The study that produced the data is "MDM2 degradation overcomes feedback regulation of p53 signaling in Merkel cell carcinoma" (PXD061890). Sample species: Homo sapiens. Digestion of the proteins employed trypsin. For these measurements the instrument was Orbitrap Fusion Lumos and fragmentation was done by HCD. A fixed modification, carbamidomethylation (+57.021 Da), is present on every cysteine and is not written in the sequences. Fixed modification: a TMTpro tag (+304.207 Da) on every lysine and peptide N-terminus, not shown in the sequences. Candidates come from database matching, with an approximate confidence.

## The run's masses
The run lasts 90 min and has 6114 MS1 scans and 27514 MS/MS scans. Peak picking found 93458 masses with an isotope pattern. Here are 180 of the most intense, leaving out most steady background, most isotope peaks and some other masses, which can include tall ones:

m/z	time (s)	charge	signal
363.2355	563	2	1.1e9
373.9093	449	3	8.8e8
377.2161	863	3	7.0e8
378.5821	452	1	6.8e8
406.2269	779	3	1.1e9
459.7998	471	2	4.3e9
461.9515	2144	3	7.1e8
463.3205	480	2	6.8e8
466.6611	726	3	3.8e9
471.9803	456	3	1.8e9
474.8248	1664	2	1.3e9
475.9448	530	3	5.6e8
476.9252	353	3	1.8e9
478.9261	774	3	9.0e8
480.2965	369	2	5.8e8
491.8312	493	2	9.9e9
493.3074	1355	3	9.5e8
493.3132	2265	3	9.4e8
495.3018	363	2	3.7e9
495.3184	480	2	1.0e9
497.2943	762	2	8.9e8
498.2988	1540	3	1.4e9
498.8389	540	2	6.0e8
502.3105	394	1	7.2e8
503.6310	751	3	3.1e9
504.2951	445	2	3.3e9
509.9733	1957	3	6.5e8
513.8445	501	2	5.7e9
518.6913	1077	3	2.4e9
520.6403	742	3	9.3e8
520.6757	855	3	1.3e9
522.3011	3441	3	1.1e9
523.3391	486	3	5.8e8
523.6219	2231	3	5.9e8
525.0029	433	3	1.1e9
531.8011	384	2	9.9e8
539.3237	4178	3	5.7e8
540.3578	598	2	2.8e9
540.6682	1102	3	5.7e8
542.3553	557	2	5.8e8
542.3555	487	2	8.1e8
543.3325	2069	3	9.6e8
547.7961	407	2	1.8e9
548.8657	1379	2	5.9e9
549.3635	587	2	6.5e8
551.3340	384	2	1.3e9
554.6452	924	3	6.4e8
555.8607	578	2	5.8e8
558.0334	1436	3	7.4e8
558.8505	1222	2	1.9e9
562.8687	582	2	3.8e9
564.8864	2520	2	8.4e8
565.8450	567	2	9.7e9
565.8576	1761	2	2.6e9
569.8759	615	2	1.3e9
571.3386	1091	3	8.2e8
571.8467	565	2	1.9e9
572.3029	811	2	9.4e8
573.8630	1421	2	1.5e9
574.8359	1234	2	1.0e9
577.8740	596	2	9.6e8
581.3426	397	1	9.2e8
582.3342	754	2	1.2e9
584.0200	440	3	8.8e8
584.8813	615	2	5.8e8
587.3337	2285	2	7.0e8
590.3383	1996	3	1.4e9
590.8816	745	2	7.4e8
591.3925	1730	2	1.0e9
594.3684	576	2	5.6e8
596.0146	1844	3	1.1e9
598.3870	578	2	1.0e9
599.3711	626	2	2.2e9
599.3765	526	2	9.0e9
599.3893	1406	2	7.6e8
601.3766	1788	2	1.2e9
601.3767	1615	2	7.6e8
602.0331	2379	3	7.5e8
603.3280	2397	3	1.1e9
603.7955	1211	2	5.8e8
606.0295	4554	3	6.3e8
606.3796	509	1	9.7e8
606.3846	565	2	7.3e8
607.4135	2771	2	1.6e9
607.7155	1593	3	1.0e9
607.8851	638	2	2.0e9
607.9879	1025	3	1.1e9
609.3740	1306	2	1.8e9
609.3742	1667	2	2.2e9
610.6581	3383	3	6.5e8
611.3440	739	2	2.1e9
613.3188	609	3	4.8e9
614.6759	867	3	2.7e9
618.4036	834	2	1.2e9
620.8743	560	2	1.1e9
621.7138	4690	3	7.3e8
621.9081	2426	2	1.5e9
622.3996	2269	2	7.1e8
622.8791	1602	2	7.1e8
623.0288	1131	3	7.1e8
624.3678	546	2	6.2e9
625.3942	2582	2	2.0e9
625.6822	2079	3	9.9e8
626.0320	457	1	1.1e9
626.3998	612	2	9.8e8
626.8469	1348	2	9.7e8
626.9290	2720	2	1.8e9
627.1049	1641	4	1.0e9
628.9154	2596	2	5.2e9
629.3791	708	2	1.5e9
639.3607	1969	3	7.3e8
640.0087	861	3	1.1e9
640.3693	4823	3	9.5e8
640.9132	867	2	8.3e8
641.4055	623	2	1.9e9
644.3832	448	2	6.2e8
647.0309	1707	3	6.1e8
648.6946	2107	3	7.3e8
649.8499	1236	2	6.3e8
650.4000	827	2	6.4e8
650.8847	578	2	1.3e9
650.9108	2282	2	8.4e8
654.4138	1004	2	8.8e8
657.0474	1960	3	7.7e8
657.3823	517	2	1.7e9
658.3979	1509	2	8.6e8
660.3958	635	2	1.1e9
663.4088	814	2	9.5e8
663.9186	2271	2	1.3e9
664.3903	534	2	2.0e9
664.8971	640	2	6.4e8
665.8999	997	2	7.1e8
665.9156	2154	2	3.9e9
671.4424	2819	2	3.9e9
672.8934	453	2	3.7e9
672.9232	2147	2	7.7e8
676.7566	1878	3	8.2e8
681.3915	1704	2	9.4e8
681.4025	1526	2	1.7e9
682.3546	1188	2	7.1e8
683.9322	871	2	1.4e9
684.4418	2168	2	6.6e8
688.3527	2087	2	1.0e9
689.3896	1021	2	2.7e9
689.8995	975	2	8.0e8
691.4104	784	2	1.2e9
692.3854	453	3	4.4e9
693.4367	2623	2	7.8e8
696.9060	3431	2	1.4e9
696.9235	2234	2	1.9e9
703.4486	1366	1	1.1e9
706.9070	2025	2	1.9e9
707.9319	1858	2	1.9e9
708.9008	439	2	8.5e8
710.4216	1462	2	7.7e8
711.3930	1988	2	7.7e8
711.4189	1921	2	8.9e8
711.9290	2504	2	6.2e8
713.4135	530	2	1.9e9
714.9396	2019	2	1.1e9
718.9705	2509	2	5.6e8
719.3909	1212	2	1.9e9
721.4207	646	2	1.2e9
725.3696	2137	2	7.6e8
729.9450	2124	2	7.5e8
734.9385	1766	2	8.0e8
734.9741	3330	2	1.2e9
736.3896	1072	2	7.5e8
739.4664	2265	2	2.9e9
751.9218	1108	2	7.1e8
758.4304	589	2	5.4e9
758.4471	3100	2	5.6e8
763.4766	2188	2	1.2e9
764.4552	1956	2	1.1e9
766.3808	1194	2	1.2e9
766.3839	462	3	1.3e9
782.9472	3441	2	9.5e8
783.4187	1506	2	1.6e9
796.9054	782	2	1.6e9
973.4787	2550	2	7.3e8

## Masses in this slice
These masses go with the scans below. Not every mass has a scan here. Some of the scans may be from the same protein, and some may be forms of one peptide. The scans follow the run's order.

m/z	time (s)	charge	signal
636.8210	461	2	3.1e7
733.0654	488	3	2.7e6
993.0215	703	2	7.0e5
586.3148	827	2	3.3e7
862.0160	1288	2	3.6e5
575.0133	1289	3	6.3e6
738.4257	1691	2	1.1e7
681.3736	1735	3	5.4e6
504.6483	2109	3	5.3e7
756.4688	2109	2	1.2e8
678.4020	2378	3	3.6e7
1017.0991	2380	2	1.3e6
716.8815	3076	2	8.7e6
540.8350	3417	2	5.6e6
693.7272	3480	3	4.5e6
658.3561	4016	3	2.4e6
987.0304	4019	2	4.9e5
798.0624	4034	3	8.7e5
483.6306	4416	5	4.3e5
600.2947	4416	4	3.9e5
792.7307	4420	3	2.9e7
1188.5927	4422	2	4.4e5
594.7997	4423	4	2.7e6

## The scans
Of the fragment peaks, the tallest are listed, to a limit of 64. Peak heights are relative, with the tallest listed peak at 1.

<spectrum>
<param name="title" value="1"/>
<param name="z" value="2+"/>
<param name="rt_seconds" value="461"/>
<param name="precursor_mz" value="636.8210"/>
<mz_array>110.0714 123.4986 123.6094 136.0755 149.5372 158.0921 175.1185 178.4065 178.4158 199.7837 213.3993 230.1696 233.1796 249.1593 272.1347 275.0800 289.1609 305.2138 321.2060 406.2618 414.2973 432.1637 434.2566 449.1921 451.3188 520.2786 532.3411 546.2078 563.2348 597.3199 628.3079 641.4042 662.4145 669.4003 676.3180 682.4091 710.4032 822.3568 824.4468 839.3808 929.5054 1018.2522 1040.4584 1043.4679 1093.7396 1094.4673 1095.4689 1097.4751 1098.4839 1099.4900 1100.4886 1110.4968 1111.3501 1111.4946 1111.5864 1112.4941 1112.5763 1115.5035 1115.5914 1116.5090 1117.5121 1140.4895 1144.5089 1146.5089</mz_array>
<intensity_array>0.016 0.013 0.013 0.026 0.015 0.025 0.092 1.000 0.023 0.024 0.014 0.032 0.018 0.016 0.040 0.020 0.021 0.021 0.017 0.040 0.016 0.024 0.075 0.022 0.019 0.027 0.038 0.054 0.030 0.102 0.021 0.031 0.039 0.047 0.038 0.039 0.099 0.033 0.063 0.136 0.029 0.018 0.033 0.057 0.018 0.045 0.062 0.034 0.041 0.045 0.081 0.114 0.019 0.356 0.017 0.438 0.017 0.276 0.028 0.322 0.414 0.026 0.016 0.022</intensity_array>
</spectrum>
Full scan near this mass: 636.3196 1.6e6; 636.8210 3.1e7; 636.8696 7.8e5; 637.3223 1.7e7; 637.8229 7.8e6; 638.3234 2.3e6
Best candidate: EYINCNR (firm, 99%)
Source protein: SWI/SNF-related matrix-associated actin-dependent regulator of chromatin subfamily D member 2 (SMARCD2, Q92925)
Peak labels:
* 136.0755 = imm Y
* 158.0921 = y1-NH3
* 175.1185 = y1
* 272.1347 = y2-NH3
* 289.1609 = y2
* 305.2138 = whole tag
* 406.2618 = a1
* 432.1637 = y3-NH3
* 434.2566 = b1
* 449.1921 = y3
* 546.2078 = y4-NH3
* 563.2348 = y4
* 597.3199 = b2
* 628.3079 = p-NH3 2+
* 676.3180 = y5
* 682.4091 = a3
* 710.4032 = b3
* 822.3568 = y6-NH3
* 824.4468 = b4
* 839.3808 = y6

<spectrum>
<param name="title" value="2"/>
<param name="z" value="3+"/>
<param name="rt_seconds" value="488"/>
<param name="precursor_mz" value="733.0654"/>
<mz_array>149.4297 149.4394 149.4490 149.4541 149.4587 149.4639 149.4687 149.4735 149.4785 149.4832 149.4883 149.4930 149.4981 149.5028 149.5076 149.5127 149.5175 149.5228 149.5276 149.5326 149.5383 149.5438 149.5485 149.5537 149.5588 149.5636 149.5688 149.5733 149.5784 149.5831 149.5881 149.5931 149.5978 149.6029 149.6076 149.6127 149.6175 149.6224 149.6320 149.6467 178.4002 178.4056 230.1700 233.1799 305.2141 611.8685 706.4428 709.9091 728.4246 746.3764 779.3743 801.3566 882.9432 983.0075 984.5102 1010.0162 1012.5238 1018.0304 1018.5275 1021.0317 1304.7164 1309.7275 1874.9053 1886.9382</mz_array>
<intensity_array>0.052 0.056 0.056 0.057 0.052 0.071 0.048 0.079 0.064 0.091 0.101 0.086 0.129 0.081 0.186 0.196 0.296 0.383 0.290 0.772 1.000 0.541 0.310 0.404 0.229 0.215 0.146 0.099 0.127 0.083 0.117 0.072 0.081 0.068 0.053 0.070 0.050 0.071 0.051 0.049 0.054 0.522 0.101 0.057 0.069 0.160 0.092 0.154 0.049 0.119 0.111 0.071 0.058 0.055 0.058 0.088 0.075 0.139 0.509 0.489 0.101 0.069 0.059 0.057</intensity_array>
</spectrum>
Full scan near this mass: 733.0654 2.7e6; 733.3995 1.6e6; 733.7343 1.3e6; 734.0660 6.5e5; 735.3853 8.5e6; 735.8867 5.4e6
Best candidate: no confident match

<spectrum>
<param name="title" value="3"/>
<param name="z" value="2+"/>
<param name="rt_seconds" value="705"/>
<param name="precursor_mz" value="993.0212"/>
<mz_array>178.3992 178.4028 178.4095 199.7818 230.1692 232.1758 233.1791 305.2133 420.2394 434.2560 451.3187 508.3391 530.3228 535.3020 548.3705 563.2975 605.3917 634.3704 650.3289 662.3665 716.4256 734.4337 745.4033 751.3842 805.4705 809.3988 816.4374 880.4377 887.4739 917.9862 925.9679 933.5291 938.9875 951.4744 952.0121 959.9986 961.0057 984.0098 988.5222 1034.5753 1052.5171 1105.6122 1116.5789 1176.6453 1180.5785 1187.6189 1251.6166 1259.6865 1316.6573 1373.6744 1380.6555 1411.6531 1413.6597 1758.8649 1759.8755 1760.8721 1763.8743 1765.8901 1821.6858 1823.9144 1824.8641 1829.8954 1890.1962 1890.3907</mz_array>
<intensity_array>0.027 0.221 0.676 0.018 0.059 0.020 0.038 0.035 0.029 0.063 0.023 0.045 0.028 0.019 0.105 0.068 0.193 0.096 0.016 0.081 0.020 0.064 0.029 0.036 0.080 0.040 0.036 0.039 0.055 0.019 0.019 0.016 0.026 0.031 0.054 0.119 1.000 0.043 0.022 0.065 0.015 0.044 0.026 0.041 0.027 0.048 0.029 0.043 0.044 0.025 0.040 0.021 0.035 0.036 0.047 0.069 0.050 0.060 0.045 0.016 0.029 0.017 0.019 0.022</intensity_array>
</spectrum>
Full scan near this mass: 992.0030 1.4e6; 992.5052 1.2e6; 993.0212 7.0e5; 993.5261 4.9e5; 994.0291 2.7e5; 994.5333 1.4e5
Best candidate: EEVM[Oxidation]AATQAEGPK (good, 90%)
Source protein: Peptidylprolyl isomerase domain and WD repeat-containing protein 1 (PPWD1, Q96BP3)
Peak labels:
* 305.2133 = whole tag
* 434.2560 = b1
* 451.3187 = y1
* 535.3020 = a2
* 548.3705 = y2
* 563.2975 = b2
* 605.3917 = y3
* 634.3704 = a3
* 662.3665 = b3
* 716.4256 = y4-H2O
* 734.4337 = y4
* 745.4033 = b4-CH4SO
* 805.4705 = y5
* 809.3988 = b4
* 816.4374 = b5-CH4SO
* 880.4377 = b5
* 887.4739 = b6-CH4SO
* 933.5291 = y6
* 951.4744 = b6
* 988.5222 = b7-CH4SO
* 1034.5753 = y7
* 1052.5171 = b7
* 1105.6122 = y8
* 1116.5789 = b8-CH4SO
* 1176.6453 = y9
* 1180.5785 = b8
* 1187.6189 = b9-CH4SO
* 1251.6166 = b9
* 1259.6865 = y10-CH4SO
* 1316.6573 = b10-CH4SO
* 1373.6744 = b11-CH4SO
* 1380.6555 = b10

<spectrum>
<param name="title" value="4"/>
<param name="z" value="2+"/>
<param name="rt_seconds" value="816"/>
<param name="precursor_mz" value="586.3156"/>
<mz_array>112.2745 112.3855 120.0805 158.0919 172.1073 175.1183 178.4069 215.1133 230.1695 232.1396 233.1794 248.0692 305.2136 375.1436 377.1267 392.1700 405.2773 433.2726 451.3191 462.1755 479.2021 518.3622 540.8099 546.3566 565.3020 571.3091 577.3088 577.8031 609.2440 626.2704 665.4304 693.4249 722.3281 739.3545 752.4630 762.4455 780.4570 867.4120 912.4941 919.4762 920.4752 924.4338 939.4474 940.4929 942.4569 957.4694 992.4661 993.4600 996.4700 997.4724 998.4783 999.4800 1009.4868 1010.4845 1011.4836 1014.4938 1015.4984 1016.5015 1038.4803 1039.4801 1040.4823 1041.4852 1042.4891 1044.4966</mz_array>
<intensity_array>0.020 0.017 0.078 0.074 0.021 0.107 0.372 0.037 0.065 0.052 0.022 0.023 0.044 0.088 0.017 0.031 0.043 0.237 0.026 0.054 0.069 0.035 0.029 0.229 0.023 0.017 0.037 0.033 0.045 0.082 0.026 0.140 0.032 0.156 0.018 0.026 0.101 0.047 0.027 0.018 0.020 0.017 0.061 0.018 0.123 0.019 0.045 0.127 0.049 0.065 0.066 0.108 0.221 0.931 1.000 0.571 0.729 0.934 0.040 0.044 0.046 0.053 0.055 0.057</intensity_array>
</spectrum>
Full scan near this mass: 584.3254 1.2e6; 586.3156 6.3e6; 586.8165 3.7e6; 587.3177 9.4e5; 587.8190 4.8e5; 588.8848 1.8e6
Best candidate: QIFSCGR (firm, 99%)
Source protein: SWI/SNF-related matrix-associated actin-dependent regulator of chromatin subfamily D member 2 (SMARCD2, Q92925)
Peak labels:
* 120.0805 = imm F
* 158.0919 = y1-NH3
* 175.1183 = y1
* 215.1133 = y2-NH3
* 232.1396 = y2
* 305.2136 = whole tag
* 375.1436 = y3-NH3
* 392.1700 = y3
* 405.2773 = a1
* 433.2726 = b1
* 462.1755 = y4-NH3
* 479.2021 = y4
* 518.3622 = a2
* 546.3566 = b2
* 577.3088 = p-H2O 2+
* 577.8031 = p-NH3 2+
* 609.2440 = y5-NH3
* 626.2704 = y5
* 665.4304 = a3
* 693.4249 = b3
* 722.3281 = y6-NH3
* 739.3545 = y6
* 752.4630 = a4
* 762.4455 = b4-H2O
* 780.4570 = b4
* 912.4941 = a5
* 940.4929 = b5

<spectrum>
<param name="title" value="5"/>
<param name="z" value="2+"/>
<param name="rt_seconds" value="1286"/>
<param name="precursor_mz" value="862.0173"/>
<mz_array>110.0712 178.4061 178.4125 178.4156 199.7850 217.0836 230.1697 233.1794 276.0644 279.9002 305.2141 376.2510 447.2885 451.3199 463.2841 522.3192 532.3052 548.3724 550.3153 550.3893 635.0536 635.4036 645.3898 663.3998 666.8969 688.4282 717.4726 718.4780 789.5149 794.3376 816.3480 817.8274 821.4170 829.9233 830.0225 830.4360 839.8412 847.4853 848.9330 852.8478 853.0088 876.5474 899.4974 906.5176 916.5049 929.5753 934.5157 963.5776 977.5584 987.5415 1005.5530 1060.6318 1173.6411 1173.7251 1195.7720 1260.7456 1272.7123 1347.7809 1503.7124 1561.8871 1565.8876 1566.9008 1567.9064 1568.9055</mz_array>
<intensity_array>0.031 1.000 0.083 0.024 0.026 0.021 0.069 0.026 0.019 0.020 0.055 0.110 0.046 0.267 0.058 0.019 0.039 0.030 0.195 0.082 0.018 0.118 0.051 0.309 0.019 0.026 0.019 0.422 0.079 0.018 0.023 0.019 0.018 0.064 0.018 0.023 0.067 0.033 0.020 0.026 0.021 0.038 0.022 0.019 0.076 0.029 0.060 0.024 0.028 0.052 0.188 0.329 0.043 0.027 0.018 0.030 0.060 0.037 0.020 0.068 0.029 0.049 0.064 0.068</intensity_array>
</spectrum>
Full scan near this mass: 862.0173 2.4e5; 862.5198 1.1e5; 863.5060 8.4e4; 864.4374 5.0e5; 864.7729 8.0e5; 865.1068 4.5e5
Best candidate: ASSLPSSAPAVK (firm, 99%)
Source protein: Zinc finger protein 318 (ZNF318, Q5VUA4)
Peak labels:
* 305.2141 = whole tag
* 376.2510 = b1
* 451.3199 = y1
* 463.2841 = b2
* 522.3192 = a3
* 532.3052 = b3-H2O
* 550.3153 = b3
* 550.3893 = y2
* 635.4036 = a4
* 645.3898 = b4-H2O
* 663.3998 = b4
* 718.4780 = y4
* 789.5149 = y5
* 847.4853 = b6
* 853.0088 = p-H2O 2+
* 876.5474 = y6
* 906.5176 = a7
* 916.5049 = b7-H2O
* 934.5157 = b7
* 963.5776 = y7
* 977.5584 = a8
* 987.5415 = b8-H2O
* 1005.5530 = b8
* 1060.6318 = y8
* 1173.6411 = b10
* 1173.7251 = y9
* 1260.7456 = y10
* 1272.7123 = b11
* 1347.7809 = y11

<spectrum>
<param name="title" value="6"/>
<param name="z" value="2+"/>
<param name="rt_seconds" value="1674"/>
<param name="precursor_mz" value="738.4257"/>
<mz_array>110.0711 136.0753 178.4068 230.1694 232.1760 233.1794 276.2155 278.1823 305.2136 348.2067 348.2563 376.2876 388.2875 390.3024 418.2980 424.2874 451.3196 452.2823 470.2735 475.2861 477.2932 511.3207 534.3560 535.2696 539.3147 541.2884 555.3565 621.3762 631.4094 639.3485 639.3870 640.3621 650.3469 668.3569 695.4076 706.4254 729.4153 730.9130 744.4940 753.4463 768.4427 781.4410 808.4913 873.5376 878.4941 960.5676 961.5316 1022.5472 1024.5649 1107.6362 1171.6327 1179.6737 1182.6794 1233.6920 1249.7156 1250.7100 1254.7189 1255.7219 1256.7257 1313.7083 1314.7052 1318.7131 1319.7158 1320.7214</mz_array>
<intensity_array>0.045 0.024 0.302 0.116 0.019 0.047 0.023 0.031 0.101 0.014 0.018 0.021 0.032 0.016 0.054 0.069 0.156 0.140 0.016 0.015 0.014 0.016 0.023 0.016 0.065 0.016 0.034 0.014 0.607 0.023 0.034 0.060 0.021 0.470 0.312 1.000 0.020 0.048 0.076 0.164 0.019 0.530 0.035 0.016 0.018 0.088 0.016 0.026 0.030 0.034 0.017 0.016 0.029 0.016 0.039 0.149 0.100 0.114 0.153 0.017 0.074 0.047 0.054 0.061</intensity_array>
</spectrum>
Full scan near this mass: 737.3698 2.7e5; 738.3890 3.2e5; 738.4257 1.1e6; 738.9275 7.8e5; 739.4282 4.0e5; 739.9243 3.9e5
Best candidate: FSEIPM[Oxidation]K (firm, 99%)
Source protein: SWI/SNF-related matrix-associated actin-dependent regulator of chromatin subfamily D member 2 (SMARCD2, Q92925)
Peak labels:
* 305.2136 = whole tag
* 424.2874 = a1
* 451.3196 = y1
* 452.2823 = b1
* 511.3207 = a2
* 534.3560 = y2-CH4SO
* 539.3147 = b2
* 631.4094 = y3-CH4SO
* 640.3621 = a3
* 650.3469 = b3-H2O
* 668.3569 = b3
* 695.4076 = y3
* 706.4254 = p-CH4SO 2+
* 729.4153 = p-H2O 2+
* 744.4940 = y4-CH4SO
* 753.4463 = a4
* 781.4410 = b4
* 808.4913 = y4
* 873.5376 = y5-CH4SO
* 878.4941 = b5
* 960.5676 = y6-CH4SO
* 961.5316 = b6-CH4SO
* 1024.5649 = y6

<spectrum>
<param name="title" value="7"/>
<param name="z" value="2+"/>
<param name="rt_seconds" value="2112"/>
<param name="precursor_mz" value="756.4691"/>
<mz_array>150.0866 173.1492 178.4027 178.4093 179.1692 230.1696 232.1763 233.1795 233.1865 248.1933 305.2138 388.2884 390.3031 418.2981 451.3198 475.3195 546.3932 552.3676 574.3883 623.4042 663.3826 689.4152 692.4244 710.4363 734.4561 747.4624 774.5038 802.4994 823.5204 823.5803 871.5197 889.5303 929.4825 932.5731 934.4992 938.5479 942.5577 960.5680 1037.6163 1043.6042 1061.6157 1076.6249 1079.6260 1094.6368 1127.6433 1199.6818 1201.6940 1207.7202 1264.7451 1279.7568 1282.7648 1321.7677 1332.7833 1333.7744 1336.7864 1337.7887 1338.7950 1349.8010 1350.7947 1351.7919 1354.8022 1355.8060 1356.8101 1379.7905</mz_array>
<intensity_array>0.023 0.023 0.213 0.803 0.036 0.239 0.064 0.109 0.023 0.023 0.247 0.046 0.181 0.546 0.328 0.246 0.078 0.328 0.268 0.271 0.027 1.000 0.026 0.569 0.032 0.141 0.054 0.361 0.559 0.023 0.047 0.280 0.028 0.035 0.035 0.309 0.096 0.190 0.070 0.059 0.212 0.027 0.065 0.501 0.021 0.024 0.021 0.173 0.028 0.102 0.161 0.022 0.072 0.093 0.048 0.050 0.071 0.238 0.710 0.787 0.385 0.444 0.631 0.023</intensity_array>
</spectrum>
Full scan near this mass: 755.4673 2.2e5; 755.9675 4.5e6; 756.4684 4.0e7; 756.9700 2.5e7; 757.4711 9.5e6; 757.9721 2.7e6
Best candidate: LGVDISATK (firm, 99%)
Source protein: Phenylalanine--tRNA ligase beta subunit (FARSB, Q9NSD9)
Peak labels:
* 305.2138 = whole tag
* 390.3031 = a1
* 418.2981 = b1
* 451.3198 = y1
* 475.3195 = b2
* 546.3932 = a3
* 552.3676 = y2
* 574.3883 = b3
* 623.4042 = y3
* 689.4152 = b4
* 692.4244 = y4-H2O
* 710.4363 = y4
* 747.4624 = p-H2O 2+
* 774.5038 = a5
* 802.4994 = b5
* 823.5204 = y5
* 871.5197 = b6-H2O
* 889.5303 = b6
* 932.5731 = a7
* 938.5479 = y6
* 942.5577 = b7-H2O
* 960.5680 = b7
* 1037.6163 = y7
* 1043.6042 = b8-H2O
* 1061.6157 = b8
* 1076.6249 = y8-H2O
* 1094.6368 = y8

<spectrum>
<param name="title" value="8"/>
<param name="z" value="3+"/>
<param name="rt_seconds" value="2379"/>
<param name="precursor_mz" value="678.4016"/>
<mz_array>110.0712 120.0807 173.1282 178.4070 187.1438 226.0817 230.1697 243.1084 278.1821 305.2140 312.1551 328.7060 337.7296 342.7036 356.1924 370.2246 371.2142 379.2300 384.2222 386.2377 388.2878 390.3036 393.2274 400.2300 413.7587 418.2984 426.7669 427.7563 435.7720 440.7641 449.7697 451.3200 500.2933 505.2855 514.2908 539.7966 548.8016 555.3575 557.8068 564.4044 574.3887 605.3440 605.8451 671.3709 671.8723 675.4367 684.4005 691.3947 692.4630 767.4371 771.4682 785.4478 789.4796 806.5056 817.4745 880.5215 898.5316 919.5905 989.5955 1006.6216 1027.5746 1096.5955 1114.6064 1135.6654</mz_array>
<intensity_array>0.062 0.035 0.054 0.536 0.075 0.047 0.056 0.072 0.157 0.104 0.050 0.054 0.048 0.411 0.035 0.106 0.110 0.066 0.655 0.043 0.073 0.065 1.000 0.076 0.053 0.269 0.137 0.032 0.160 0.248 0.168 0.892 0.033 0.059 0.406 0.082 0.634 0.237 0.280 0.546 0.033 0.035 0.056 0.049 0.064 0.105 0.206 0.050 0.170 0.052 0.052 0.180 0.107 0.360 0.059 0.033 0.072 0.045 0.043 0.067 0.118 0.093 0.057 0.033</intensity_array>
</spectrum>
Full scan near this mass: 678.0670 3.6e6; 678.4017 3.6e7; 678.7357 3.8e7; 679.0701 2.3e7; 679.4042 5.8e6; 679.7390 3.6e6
Best candidate: IHETIESINQLK (firm, 99%)
Source protein: SWI/SNF-related matrix-associated actin-dependent regulator of chromatin subfamily D member 2 (SMARCD2, Q92925) (or a close relative)
Peak labels:
* 110.0712 = imm H
* 243.1084 = internal-NQ
* 278.1821 = b2 2+
* 305.2140 = whole tag
* 342.7036 = b3 2+
* 356.1924 = internal-INQ
* 384.2222 = b4-H2O 2+
* 390.3036 = a1
* 393.2274 = b4 2+
* 418.2984 = b1
* 440.7641 = b5-H2O 2+
* 449.7697 = b5 2+
* 451.3200 = y1
* 505.2855 = b6-H2O 2+
* 514.2908 = b6 2+
* 548.8016 = b7-H2O 2+
* 555.3575 = b2
* 557.8068 = b7 2+
* 564.4044 = y2
* 605.3440 = b8-H2O 2+
* 671.3709 = b9 2+
* 671.8723 = b9 2+ M+1
* 675.4367 = y3-NH3
* 684.4005 = b3
* 692.4630 = y3
* 767.4371 = b4-H2O
* 785.4478 = b4
* 789.4796 = y4-NH3
* 806.5056 = y4
* 880.5215 = b5-H2O
* 898.5316 = b5
* 919.5905 = y5
* 989.5955 = y6-NH3
* 1006.6216 = y6
* 1027.5746 = b6
* 1096.5955 = b7-H2O
* 1114.6064 = b7
* 1135.6654 = y7

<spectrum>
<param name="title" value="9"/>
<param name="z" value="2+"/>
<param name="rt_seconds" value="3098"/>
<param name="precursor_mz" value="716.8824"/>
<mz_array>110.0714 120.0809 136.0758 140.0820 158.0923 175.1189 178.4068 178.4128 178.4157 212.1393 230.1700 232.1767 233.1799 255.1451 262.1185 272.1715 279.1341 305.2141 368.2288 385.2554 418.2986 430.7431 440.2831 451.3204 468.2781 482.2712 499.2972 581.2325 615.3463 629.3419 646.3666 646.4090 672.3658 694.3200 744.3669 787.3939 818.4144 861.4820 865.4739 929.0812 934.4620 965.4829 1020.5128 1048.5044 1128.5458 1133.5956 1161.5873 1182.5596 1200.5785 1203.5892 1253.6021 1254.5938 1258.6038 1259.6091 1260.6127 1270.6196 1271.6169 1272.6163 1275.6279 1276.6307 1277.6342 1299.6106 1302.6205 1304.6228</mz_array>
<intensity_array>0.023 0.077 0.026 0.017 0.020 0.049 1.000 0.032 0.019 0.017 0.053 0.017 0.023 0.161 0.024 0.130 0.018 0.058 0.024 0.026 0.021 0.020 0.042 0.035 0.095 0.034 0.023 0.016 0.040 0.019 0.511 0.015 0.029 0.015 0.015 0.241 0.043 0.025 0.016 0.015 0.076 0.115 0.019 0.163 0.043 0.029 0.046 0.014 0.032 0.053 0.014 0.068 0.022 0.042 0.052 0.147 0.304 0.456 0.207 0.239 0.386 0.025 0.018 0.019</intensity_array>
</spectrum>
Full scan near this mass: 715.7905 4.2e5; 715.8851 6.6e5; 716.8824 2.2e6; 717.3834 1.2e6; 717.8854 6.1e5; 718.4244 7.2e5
Best candidate: YFGDFNLPR (firm, 99%)
Source protein: Lupus La protein (SSB, P05455)
Peak labels:
* 120.0809 = imm F
* 136.0758 = imm Y
* 158.0923 = y1-NH3
* 175.1189 = y1
* 255.1451 = y2-NH3
* 272.1715 = y2
* 305.2141 = whole tag
* 368.2288 = y3-NH3
* 385.2554 = y3
* 440.2831 = a1
* 468.2781 = b1
* 482.2712 = y4-NH3
* 499.2972 = y4
* 615.3463 = b2
* 629.3419 = y5-NH3
* 646.3666 = y5
* 672.3658 = b3
* 744.3669 = y6-NH3
* 787.3939 = b4
* 818.4144 = y7
* 934.4620 = b5
* 965.4829 = y8
* 1020.5128 = a6
* 1048.5044 = b6
* 1133.5956 = a7
* 1161.5873 = b7

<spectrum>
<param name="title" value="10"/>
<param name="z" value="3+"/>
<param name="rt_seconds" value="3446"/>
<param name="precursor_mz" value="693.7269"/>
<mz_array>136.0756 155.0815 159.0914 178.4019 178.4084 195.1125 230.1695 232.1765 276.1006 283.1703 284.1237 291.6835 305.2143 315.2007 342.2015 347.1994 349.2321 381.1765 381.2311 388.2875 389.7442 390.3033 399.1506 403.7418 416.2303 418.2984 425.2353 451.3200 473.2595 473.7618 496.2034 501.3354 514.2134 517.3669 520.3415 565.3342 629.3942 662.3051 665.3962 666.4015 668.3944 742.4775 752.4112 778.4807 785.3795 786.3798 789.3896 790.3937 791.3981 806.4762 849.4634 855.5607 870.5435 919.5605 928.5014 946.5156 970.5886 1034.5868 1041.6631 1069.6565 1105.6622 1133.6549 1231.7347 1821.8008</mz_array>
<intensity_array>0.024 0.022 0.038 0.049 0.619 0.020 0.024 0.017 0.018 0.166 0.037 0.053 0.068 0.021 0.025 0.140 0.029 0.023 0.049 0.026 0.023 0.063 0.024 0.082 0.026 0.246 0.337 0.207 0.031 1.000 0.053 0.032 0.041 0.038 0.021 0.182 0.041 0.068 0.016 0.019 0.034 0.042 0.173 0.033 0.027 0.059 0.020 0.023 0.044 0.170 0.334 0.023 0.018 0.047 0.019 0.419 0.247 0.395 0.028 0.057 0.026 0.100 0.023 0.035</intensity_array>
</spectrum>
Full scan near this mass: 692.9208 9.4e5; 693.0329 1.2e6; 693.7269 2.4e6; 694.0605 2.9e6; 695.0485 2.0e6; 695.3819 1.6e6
Best candidate: IM[Oxidation]QLLDVPPGEDK (firm, 99%)
Source protein: Phenylalanine--tRNA ligase beta subunit (FARSB, Q9NSD9)
Peak labels:
* 155.0815 = internal-PG
* 195.1125 = internal-PP
* 276.1006 = internal-M[Oxidation]Q
* 284.1237 = internal-PGE
* 305.2143 = whole tag
* 342.2015 = internal-LLD
* 381.1765 = internal-PPGE
* 390.3033 = a1
* 399.1506 = internal-PGED
* 416.2303 = y5-H2O 2+
* 418.2984 = b1
* 425.2353 = y5 2+
* 451.3200 = y1
* 473.7618 = y6 2+
* 496.2034 = internal-PPGED
* 501.3354 = b2-CH4SO
* 565.3342 = b2
* 629.3942 = b3-CH4SO
* 665.3962 = a3
* 742.4775 = b4-CH4SO
* 752.4112 = y4
* 778.4807 = a4
* 806.4762 = b4
* 849.4634 = y5
* 855.5607 = b5-CH4SO
* 919.5605 = b5
* 928.5014 = y6-H2O
* 946.5156 = y6
* 970.5886 = b6-CH4SO
* 1034.5868 = b6
* 1069.6565 = b7-CH4SO
* 1105.6622 = a7
* 1133.6549 = b7

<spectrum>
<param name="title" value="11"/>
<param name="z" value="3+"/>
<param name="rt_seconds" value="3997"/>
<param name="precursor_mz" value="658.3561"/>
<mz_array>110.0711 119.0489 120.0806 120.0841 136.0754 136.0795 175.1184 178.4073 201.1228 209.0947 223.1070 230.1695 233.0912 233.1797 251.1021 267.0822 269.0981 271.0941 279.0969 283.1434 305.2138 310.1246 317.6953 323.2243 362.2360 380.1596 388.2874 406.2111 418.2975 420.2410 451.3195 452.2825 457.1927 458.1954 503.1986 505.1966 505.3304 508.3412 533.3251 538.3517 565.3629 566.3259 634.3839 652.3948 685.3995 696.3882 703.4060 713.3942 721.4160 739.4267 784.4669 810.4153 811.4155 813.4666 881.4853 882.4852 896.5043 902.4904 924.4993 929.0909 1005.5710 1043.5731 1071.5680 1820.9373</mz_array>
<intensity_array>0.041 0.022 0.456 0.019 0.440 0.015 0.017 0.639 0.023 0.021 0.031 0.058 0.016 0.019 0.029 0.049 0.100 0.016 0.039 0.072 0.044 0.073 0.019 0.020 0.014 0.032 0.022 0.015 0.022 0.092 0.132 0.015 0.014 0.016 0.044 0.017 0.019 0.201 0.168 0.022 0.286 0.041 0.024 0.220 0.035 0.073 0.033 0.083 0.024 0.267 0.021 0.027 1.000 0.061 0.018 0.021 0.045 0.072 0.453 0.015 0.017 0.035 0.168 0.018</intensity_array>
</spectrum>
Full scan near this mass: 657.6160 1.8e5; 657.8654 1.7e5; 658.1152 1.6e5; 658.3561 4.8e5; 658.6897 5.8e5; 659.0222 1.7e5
Best candidate: DLYDIFYSSGGK (firm, 99%)
Source protein: Zinc finger protein 318 (ZNF318, Q5VUA4)
Peak labels:
* 120.0806 = imm F
* 136.0754 = imm Y
* 223.1070 = internal-YS-CO
* 233.0912 = internal-YS-H2O
* 251.1021 = internal-YS
* 279.0969 = internal-YD
* 305.2138 = whole tag
* 317.6953 = y4-H2O 2+
* 420.2410 = b1
* 451.3195 = y1
* 505.3304 = a2
* 508.3412 = y2
* 533.3251 = b2
* 565.3629 = y3
* 634.3839 = y4-H2O
* 652.3948 = y4
* 696.3882 = b3
* 721.4160 = y5-H2O
* 739.4267 = y5
* 811.4155 = b4
* 896.5043 = a5
* 902.4904 = y6
* 924.4993 = b5
* 1043.5731 = a6
* 1071.5680 = b6

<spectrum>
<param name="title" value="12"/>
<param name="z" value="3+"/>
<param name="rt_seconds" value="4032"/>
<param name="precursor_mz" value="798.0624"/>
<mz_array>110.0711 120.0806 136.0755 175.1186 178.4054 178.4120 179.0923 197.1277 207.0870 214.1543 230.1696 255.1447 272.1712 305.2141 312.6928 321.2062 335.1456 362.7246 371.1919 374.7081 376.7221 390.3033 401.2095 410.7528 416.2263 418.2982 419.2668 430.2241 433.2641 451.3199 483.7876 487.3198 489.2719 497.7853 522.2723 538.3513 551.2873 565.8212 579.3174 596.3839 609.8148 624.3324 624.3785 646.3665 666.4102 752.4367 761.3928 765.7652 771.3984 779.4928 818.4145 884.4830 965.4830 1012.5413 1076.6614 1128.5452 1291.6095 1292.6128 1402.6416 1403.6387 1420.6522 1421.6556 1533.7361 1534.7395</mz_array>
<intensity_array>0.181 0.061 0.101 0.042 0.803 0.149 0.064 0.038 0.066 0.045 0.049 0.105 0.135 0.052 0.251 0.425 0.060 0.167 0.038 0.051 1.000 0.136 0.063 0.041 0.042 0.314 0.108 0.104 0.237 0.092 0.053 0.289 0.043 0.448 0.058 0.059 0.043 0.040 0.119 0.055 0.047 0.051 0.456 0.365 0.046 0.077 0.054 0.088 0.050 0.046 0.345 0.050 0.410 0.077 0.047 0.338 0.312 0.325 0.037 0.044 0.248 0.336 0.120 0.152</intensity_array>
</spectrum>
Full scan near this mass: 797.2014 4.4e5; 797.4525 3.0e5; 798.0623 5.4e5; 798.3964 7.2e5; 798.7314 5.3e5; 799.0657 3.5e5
Relative to scan 9, the neutral mass is about 959.42 Da heavier. Shared peaks include that scan's y1, y2, y5, y7 and y8.
Best candidate: ICH[Oxidation]QIEYYFGDFNLPR (fair, 75%)
Source protein: Lupus La protein (SSB, P05455), if the peptide is right
Peak labels:
* 110.0711 = imm H
* 120.0806 = imm F
* 136.0755 = imm Y
* 175.1186 = y1
* 255.1447 = y2-NH3
* 272.1712 = y2
* 305.2141 = whole tag
* 371.1919 = internal-QIE
* 390.3033 = a1
* 418.2982 = b1
* 430.2241 = b4 2+
* 551.2873 = b6 2+
* 646.3665 = y5
* 761.3928 = y6
* 818.4145 = y7
* 965.4830 = y8
* 1128.5452 = y9
* 1291.6095 = y10
* 1292.6128 = y10 M+1
* 1402.6416 = y11-H2O
* 1403.6387 = y11-H2O M+1
* 1420.6522 = y11
* 1421.6556 = y11 M+1
* 1533.7361 = y12
* 1534.7395 = y12 M+1

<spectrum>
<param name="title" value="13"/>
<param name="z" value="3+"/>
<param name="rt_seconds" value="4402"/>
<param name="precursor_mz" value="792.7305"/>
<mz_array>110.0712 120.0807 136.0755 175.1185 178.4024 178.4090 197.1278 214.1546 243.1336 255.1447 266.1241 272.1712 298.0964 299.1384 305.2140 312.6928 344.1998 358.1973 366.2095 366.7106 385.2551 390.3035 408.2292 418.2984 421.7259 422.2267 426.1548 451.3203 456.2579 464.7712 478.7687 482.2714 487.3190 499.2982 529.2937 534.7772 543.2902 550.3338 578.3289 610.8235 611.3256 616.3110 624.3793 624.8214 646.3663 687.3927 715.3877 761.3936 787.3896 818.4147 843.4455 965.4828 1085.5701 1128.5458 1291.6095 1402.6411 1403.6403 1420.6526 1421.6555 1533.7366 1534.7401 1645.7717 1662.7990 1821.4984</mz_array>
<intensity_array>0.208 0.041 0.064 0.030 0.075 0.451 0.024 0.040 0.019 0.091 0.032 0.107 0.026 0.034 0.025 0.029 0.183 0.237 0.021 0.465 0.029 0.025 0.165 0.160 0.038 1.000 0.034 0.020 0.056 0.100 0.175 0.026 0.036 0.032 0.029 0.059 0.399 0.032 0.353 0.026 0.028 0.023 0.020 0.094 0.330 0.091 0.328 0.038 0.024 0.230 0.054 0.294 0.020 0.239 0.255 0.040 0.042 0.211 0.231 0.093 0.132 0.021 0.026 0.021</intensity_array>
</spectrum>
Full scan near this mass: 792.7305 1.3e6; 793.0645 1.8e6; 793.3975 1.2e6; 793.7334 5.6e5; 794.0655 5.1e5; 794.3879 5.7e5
Relative to scan 9, the neutral mass is about 943.42 Da heavier. Recurring here: scan 9's y1, y2, y3, y4, y5, y7 and y8.
Best candidate: ICHQIEYYFGDFNLPR (firm, 99%)
Source protein: Lupus La protein (SSB, P05455)
Peak labels:
* 110.0712 = imm H
* 120.0807 = imm F
* 136.0755 = imm Y
* 175.1185 = y1
* 243.1336 = internal-IE
* 255.1447 = y2-NH3
* 266.1241 = internal-HQ
* 272.1712 = y2
* 298.0964 = internal-CH
* 305.2140 = whole tag
* 358.1973 = b3 2+
* 385.2551 = y3
* 390.3035 = a1
* 418.2984 = b1
* 422.2267 = b4 2+
* 426.1548 = internal-CHQ
* 478.7687 = b5 2+
* 482.2714 = y4-NH3
* 499.2982 = y4
* 534.7772 = b6-NH3 2+
* 543.2902 = b6 2+
* 550.3338 = a2
* 578.3289 = b2
* 616.3110 = b7-NH3 2+
* 624.8214 = b7 2+
* 646.3663 = y5
* 687.3927 = a3
* 715.3877 = b3
* 761.3936 = y6
* 818.4147 = y7
* 843.4455 = b4
* 965.4828 = y8
* 1085.5701 = b6
* 1128.5458 = y9
* 1291.6095 = y10
* 1402.6411 = y11-H2O
* 1403.6403 = y11-H2O M+1
* 1420.6526 = y11
* 1421.6555 = y11 M+1
* 1533.7366 = y12
* 1534.7401 = y12 M+1

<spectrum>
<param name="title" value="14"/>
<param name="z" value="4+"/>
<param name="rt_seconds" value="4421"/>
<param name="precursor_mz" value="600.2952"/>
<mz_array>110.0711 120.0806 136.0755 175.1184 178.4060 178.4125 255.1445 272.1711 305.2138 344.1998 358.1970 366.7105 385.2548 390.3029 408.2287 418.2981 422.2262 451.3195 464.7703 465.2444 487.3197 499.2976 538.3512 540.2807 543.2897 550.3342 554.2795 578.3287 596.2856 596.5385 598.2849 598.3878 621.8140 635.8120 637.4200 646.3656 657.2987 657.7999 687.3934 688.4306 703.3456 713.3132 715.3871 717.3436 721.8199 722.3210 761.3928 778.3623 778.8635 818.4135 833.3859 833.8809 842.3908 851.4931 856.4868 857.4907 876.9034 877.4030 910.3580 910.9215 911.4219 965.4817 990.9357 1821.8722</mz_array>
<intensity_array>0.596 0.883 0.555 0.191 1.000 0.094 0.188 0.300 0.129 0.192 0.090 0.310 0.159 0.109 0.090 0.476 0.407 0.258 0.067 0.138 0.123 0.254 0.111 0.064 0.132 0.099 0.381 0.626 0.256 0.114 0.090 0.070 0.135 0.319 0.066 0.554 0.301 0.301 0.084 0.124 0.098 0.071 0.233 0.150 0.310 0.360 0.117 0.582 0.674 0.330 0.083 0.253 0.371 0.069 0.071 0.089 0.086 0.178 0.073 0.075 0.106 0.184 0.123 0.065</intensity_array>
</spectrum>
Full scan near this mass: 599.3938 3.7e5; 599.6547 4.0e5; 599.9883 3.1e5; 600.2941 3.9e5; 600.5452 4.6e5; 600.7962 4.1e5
Compared with scan 13, this peptide measures about 21.98 Da heavier. The peaks in common include scan 13's y1, y2, y3, y4, y5, y6, y7 and y8. Shifted by that mass, divided by the ion's charge: that scan's b6 2+ to 554.2795, b7 2+ to 635.8120.
Best candidate: ICHQIEYYFGDFNLPR plus a sodium ion in place of a proton (+21.982 Da), site not determined (good, 90%)
Source protein: Lupus La protein (SSB, P05455)
Peak labels:
* 110.0711 = imm H
* 120.0806 = imm F
* 136.0755 = imm Y
* 175.1184 = y1
* 255.1445 = y2-NH3
* 272.1711 = y2
* 305.2138 = whole tag
* 358.1970 = b3 2+
* 385.2548 = y3
* 390.3029 = a1
* 418.2981 = b1
* 422.2262 = b4 2+
* 499.2976 = y4
* 550.3342 = a2
* 554.2795 = b6 2+
* 578.3287 = b2
* 635.8120 = b7 2+
* 646.3656 = y5
* 687.3934 = a3
* 713.3132 = y11-NH3 2+
* 715.3871 = b3
* 717.3436 = b8 2+
* 721.8199 = y11 2+
* 722.3210 = y11 2+ M+1
* 761.3928 = y6
* 778.3623 = y12 2+
* 778.8635 = y12 2+ M+1
* 818.4135 = y7
* 833.3859 = y13-H2O 2+
* 833.8809 = y13-NH3 2+
* 842.3908 = y13 2+
* 876.9034 = b11 2+
* 877.4030 = b11 2+ M+1
* 910.9215 = y14 2+
* 911.4219 = y14 2+ M+1
* 965.4817 = y8
* 990.9357 = y15 2+

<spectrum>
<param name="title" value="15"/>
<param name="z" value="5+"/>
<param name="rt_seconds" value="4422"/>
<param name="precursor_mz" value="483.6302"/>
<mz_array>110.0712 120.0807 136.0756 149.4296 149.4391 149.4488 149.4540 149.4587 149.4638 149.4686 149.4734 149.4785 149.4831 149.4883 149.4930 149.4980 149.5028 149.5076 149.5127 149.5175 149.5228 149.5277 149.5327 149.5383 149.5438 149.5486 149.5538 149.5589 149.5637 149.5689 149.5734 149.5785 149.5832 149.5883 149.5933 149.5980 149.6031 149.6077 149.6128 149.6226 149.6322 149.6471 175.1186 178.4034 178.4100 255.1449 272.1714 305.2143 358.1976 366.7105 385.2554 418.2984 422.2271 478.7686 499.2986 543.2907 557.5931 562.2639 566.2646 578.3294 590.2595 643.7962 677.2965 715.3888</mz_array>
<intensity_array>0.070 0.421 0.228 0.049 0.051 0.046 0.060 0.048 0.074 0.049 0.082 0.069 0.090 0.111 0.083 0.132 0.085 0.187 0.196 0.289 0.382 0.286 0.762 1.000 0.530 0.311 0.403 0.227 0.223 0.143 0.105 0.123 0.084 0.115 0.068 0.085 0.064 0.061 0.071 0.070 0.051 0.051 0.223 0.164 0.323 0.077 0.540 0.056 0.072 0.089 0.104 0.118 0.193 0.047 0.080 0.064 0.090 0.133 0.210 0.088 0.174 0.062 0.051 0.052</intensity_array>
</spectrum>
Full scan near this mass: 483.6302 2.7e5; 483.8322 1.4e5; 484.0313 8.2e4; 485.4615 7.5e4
Relative to scan 13, this peptide measures about 37.94 Da heavier. Shared peaks include scan 13's b3, b3 2+, b4 2+, b5 2+, y1, y2, y3 and y4. Moved by the same mass, divided by the ion's charge: that scan's b6 2+ to 562.2639, b7 2+ to 643.7962.
Best candidate: ICHQIEYYFGDFNLPR with a calcium ion in place of two protons (+37.947 Da); the site is not settled (good, 90%)
Source protein: Lupus La protein (SSB, P05455)
Peak labels:
* 110.0712 = imm H
* 120.0807 = imm F
* 136.0756 = imm Y
* 175.1186 = y1
* 255.1449 = y2-NH3
* 272.1714 = y2
* 305.2143 = whole tag
* 358.1976 = b3 2+
* 385.2554 = y3
* 418.2984 = b1
* 422.2271 = b4 2+
* 478.7686 = b5 2+
* 499.2986 = y4
* 562.2639 = b6 2+
* 578.3294 = b2
* 643.7962 = b7 2+
* 715.3888 = b3

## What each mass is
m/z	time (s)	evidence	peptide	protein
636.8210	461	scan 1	EYINCNR	SMARCD2
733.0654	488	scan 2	unlabelled	-
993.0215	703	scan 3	EEVM[Oxidation]AATQAEGPK	PPWD1
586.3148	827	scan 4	QIFSCGR	SMARCD2
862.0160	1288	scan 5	ASSLPSSAPAVK	ZNF318
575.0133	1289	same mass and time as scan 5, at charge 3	ASSLPSSAPAVK	ZNF318
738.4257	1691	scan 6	FSEIPM[Oxidation]K	SMARCD2
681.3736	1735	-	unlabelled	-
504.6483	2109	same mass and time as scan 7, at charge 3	LGVDISATK	FARSB
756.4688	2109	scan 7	LGVDISATK	FARSB
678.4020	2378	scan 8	IHETIESINQLK	SMARCD2 (or a close relative)
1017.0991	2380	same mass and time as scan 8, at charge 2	IHETIESINQLK	SMARCD2 (or a close relative)
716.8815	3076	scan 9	YFGDFNLPR	SSB
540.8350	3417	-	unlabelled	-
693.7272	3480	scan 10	IM[Oxidation]QLLDVPPGEDK	FARSB
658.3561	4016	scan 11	DLYDIFYSSGGK	ZNF318
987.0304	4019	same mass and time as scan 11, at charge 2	DLYDIFYSSGGK	ZNF318
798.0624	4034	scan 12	ICH[Oxidation]QIEYYFGDFNLPR (uncertain)	SSB, if the peptide is right
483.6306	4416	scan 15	ICHQIEYYFGDFNLPR with a calcium ion in place of two protons (+37.947 Da) (unlocalised)	SSB
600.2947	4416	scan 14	ICHQIEYYFGDFNLPR with a sodium ion in place of a proton (+21.982 Da); the site is not settled	SSB
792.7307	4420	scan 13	ICHQIEYYFGDFNLPR	SSB
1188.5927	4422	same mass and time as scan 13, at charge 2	ICHQIEYYFGDFNLPR	SSB
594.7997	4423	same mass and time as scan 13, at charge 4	ICHQIEYYFGDFNLPR	SSB

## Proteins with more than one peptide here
- Scans 1, 4, 6 and 8: 4 peptides of SWI/SNF-related matrix-associated actin-dependent regulator of chromatin subfamily D member 2 (SMARCD2, Q92925). These scans cover residues 351-357, 361-367, 370-376 and 440-451 of its 531 residues. 1 of the peptides could also come from a close relative.
- Scans 5 and 11: 2 peptides of Zinc finger protein 318 (ZNF318, Q5VUA4). These scans cover residues 567-578 and 1567-1578 of its 2279 residues.
- Scans 7 and 10: 2 peptides of Phenylalanine--tRNA ligase beta subunit (FARSB, Q9NSD9). These scans cover residues 427-435 and 518-530 of its 589 residues.
- Scans 9, 13, 14 and 15: 2 peptides of Lupus La protein (SSB, P05455). These scans cover residues 17-32 of its 408 residues. Scan 12 may belong here too.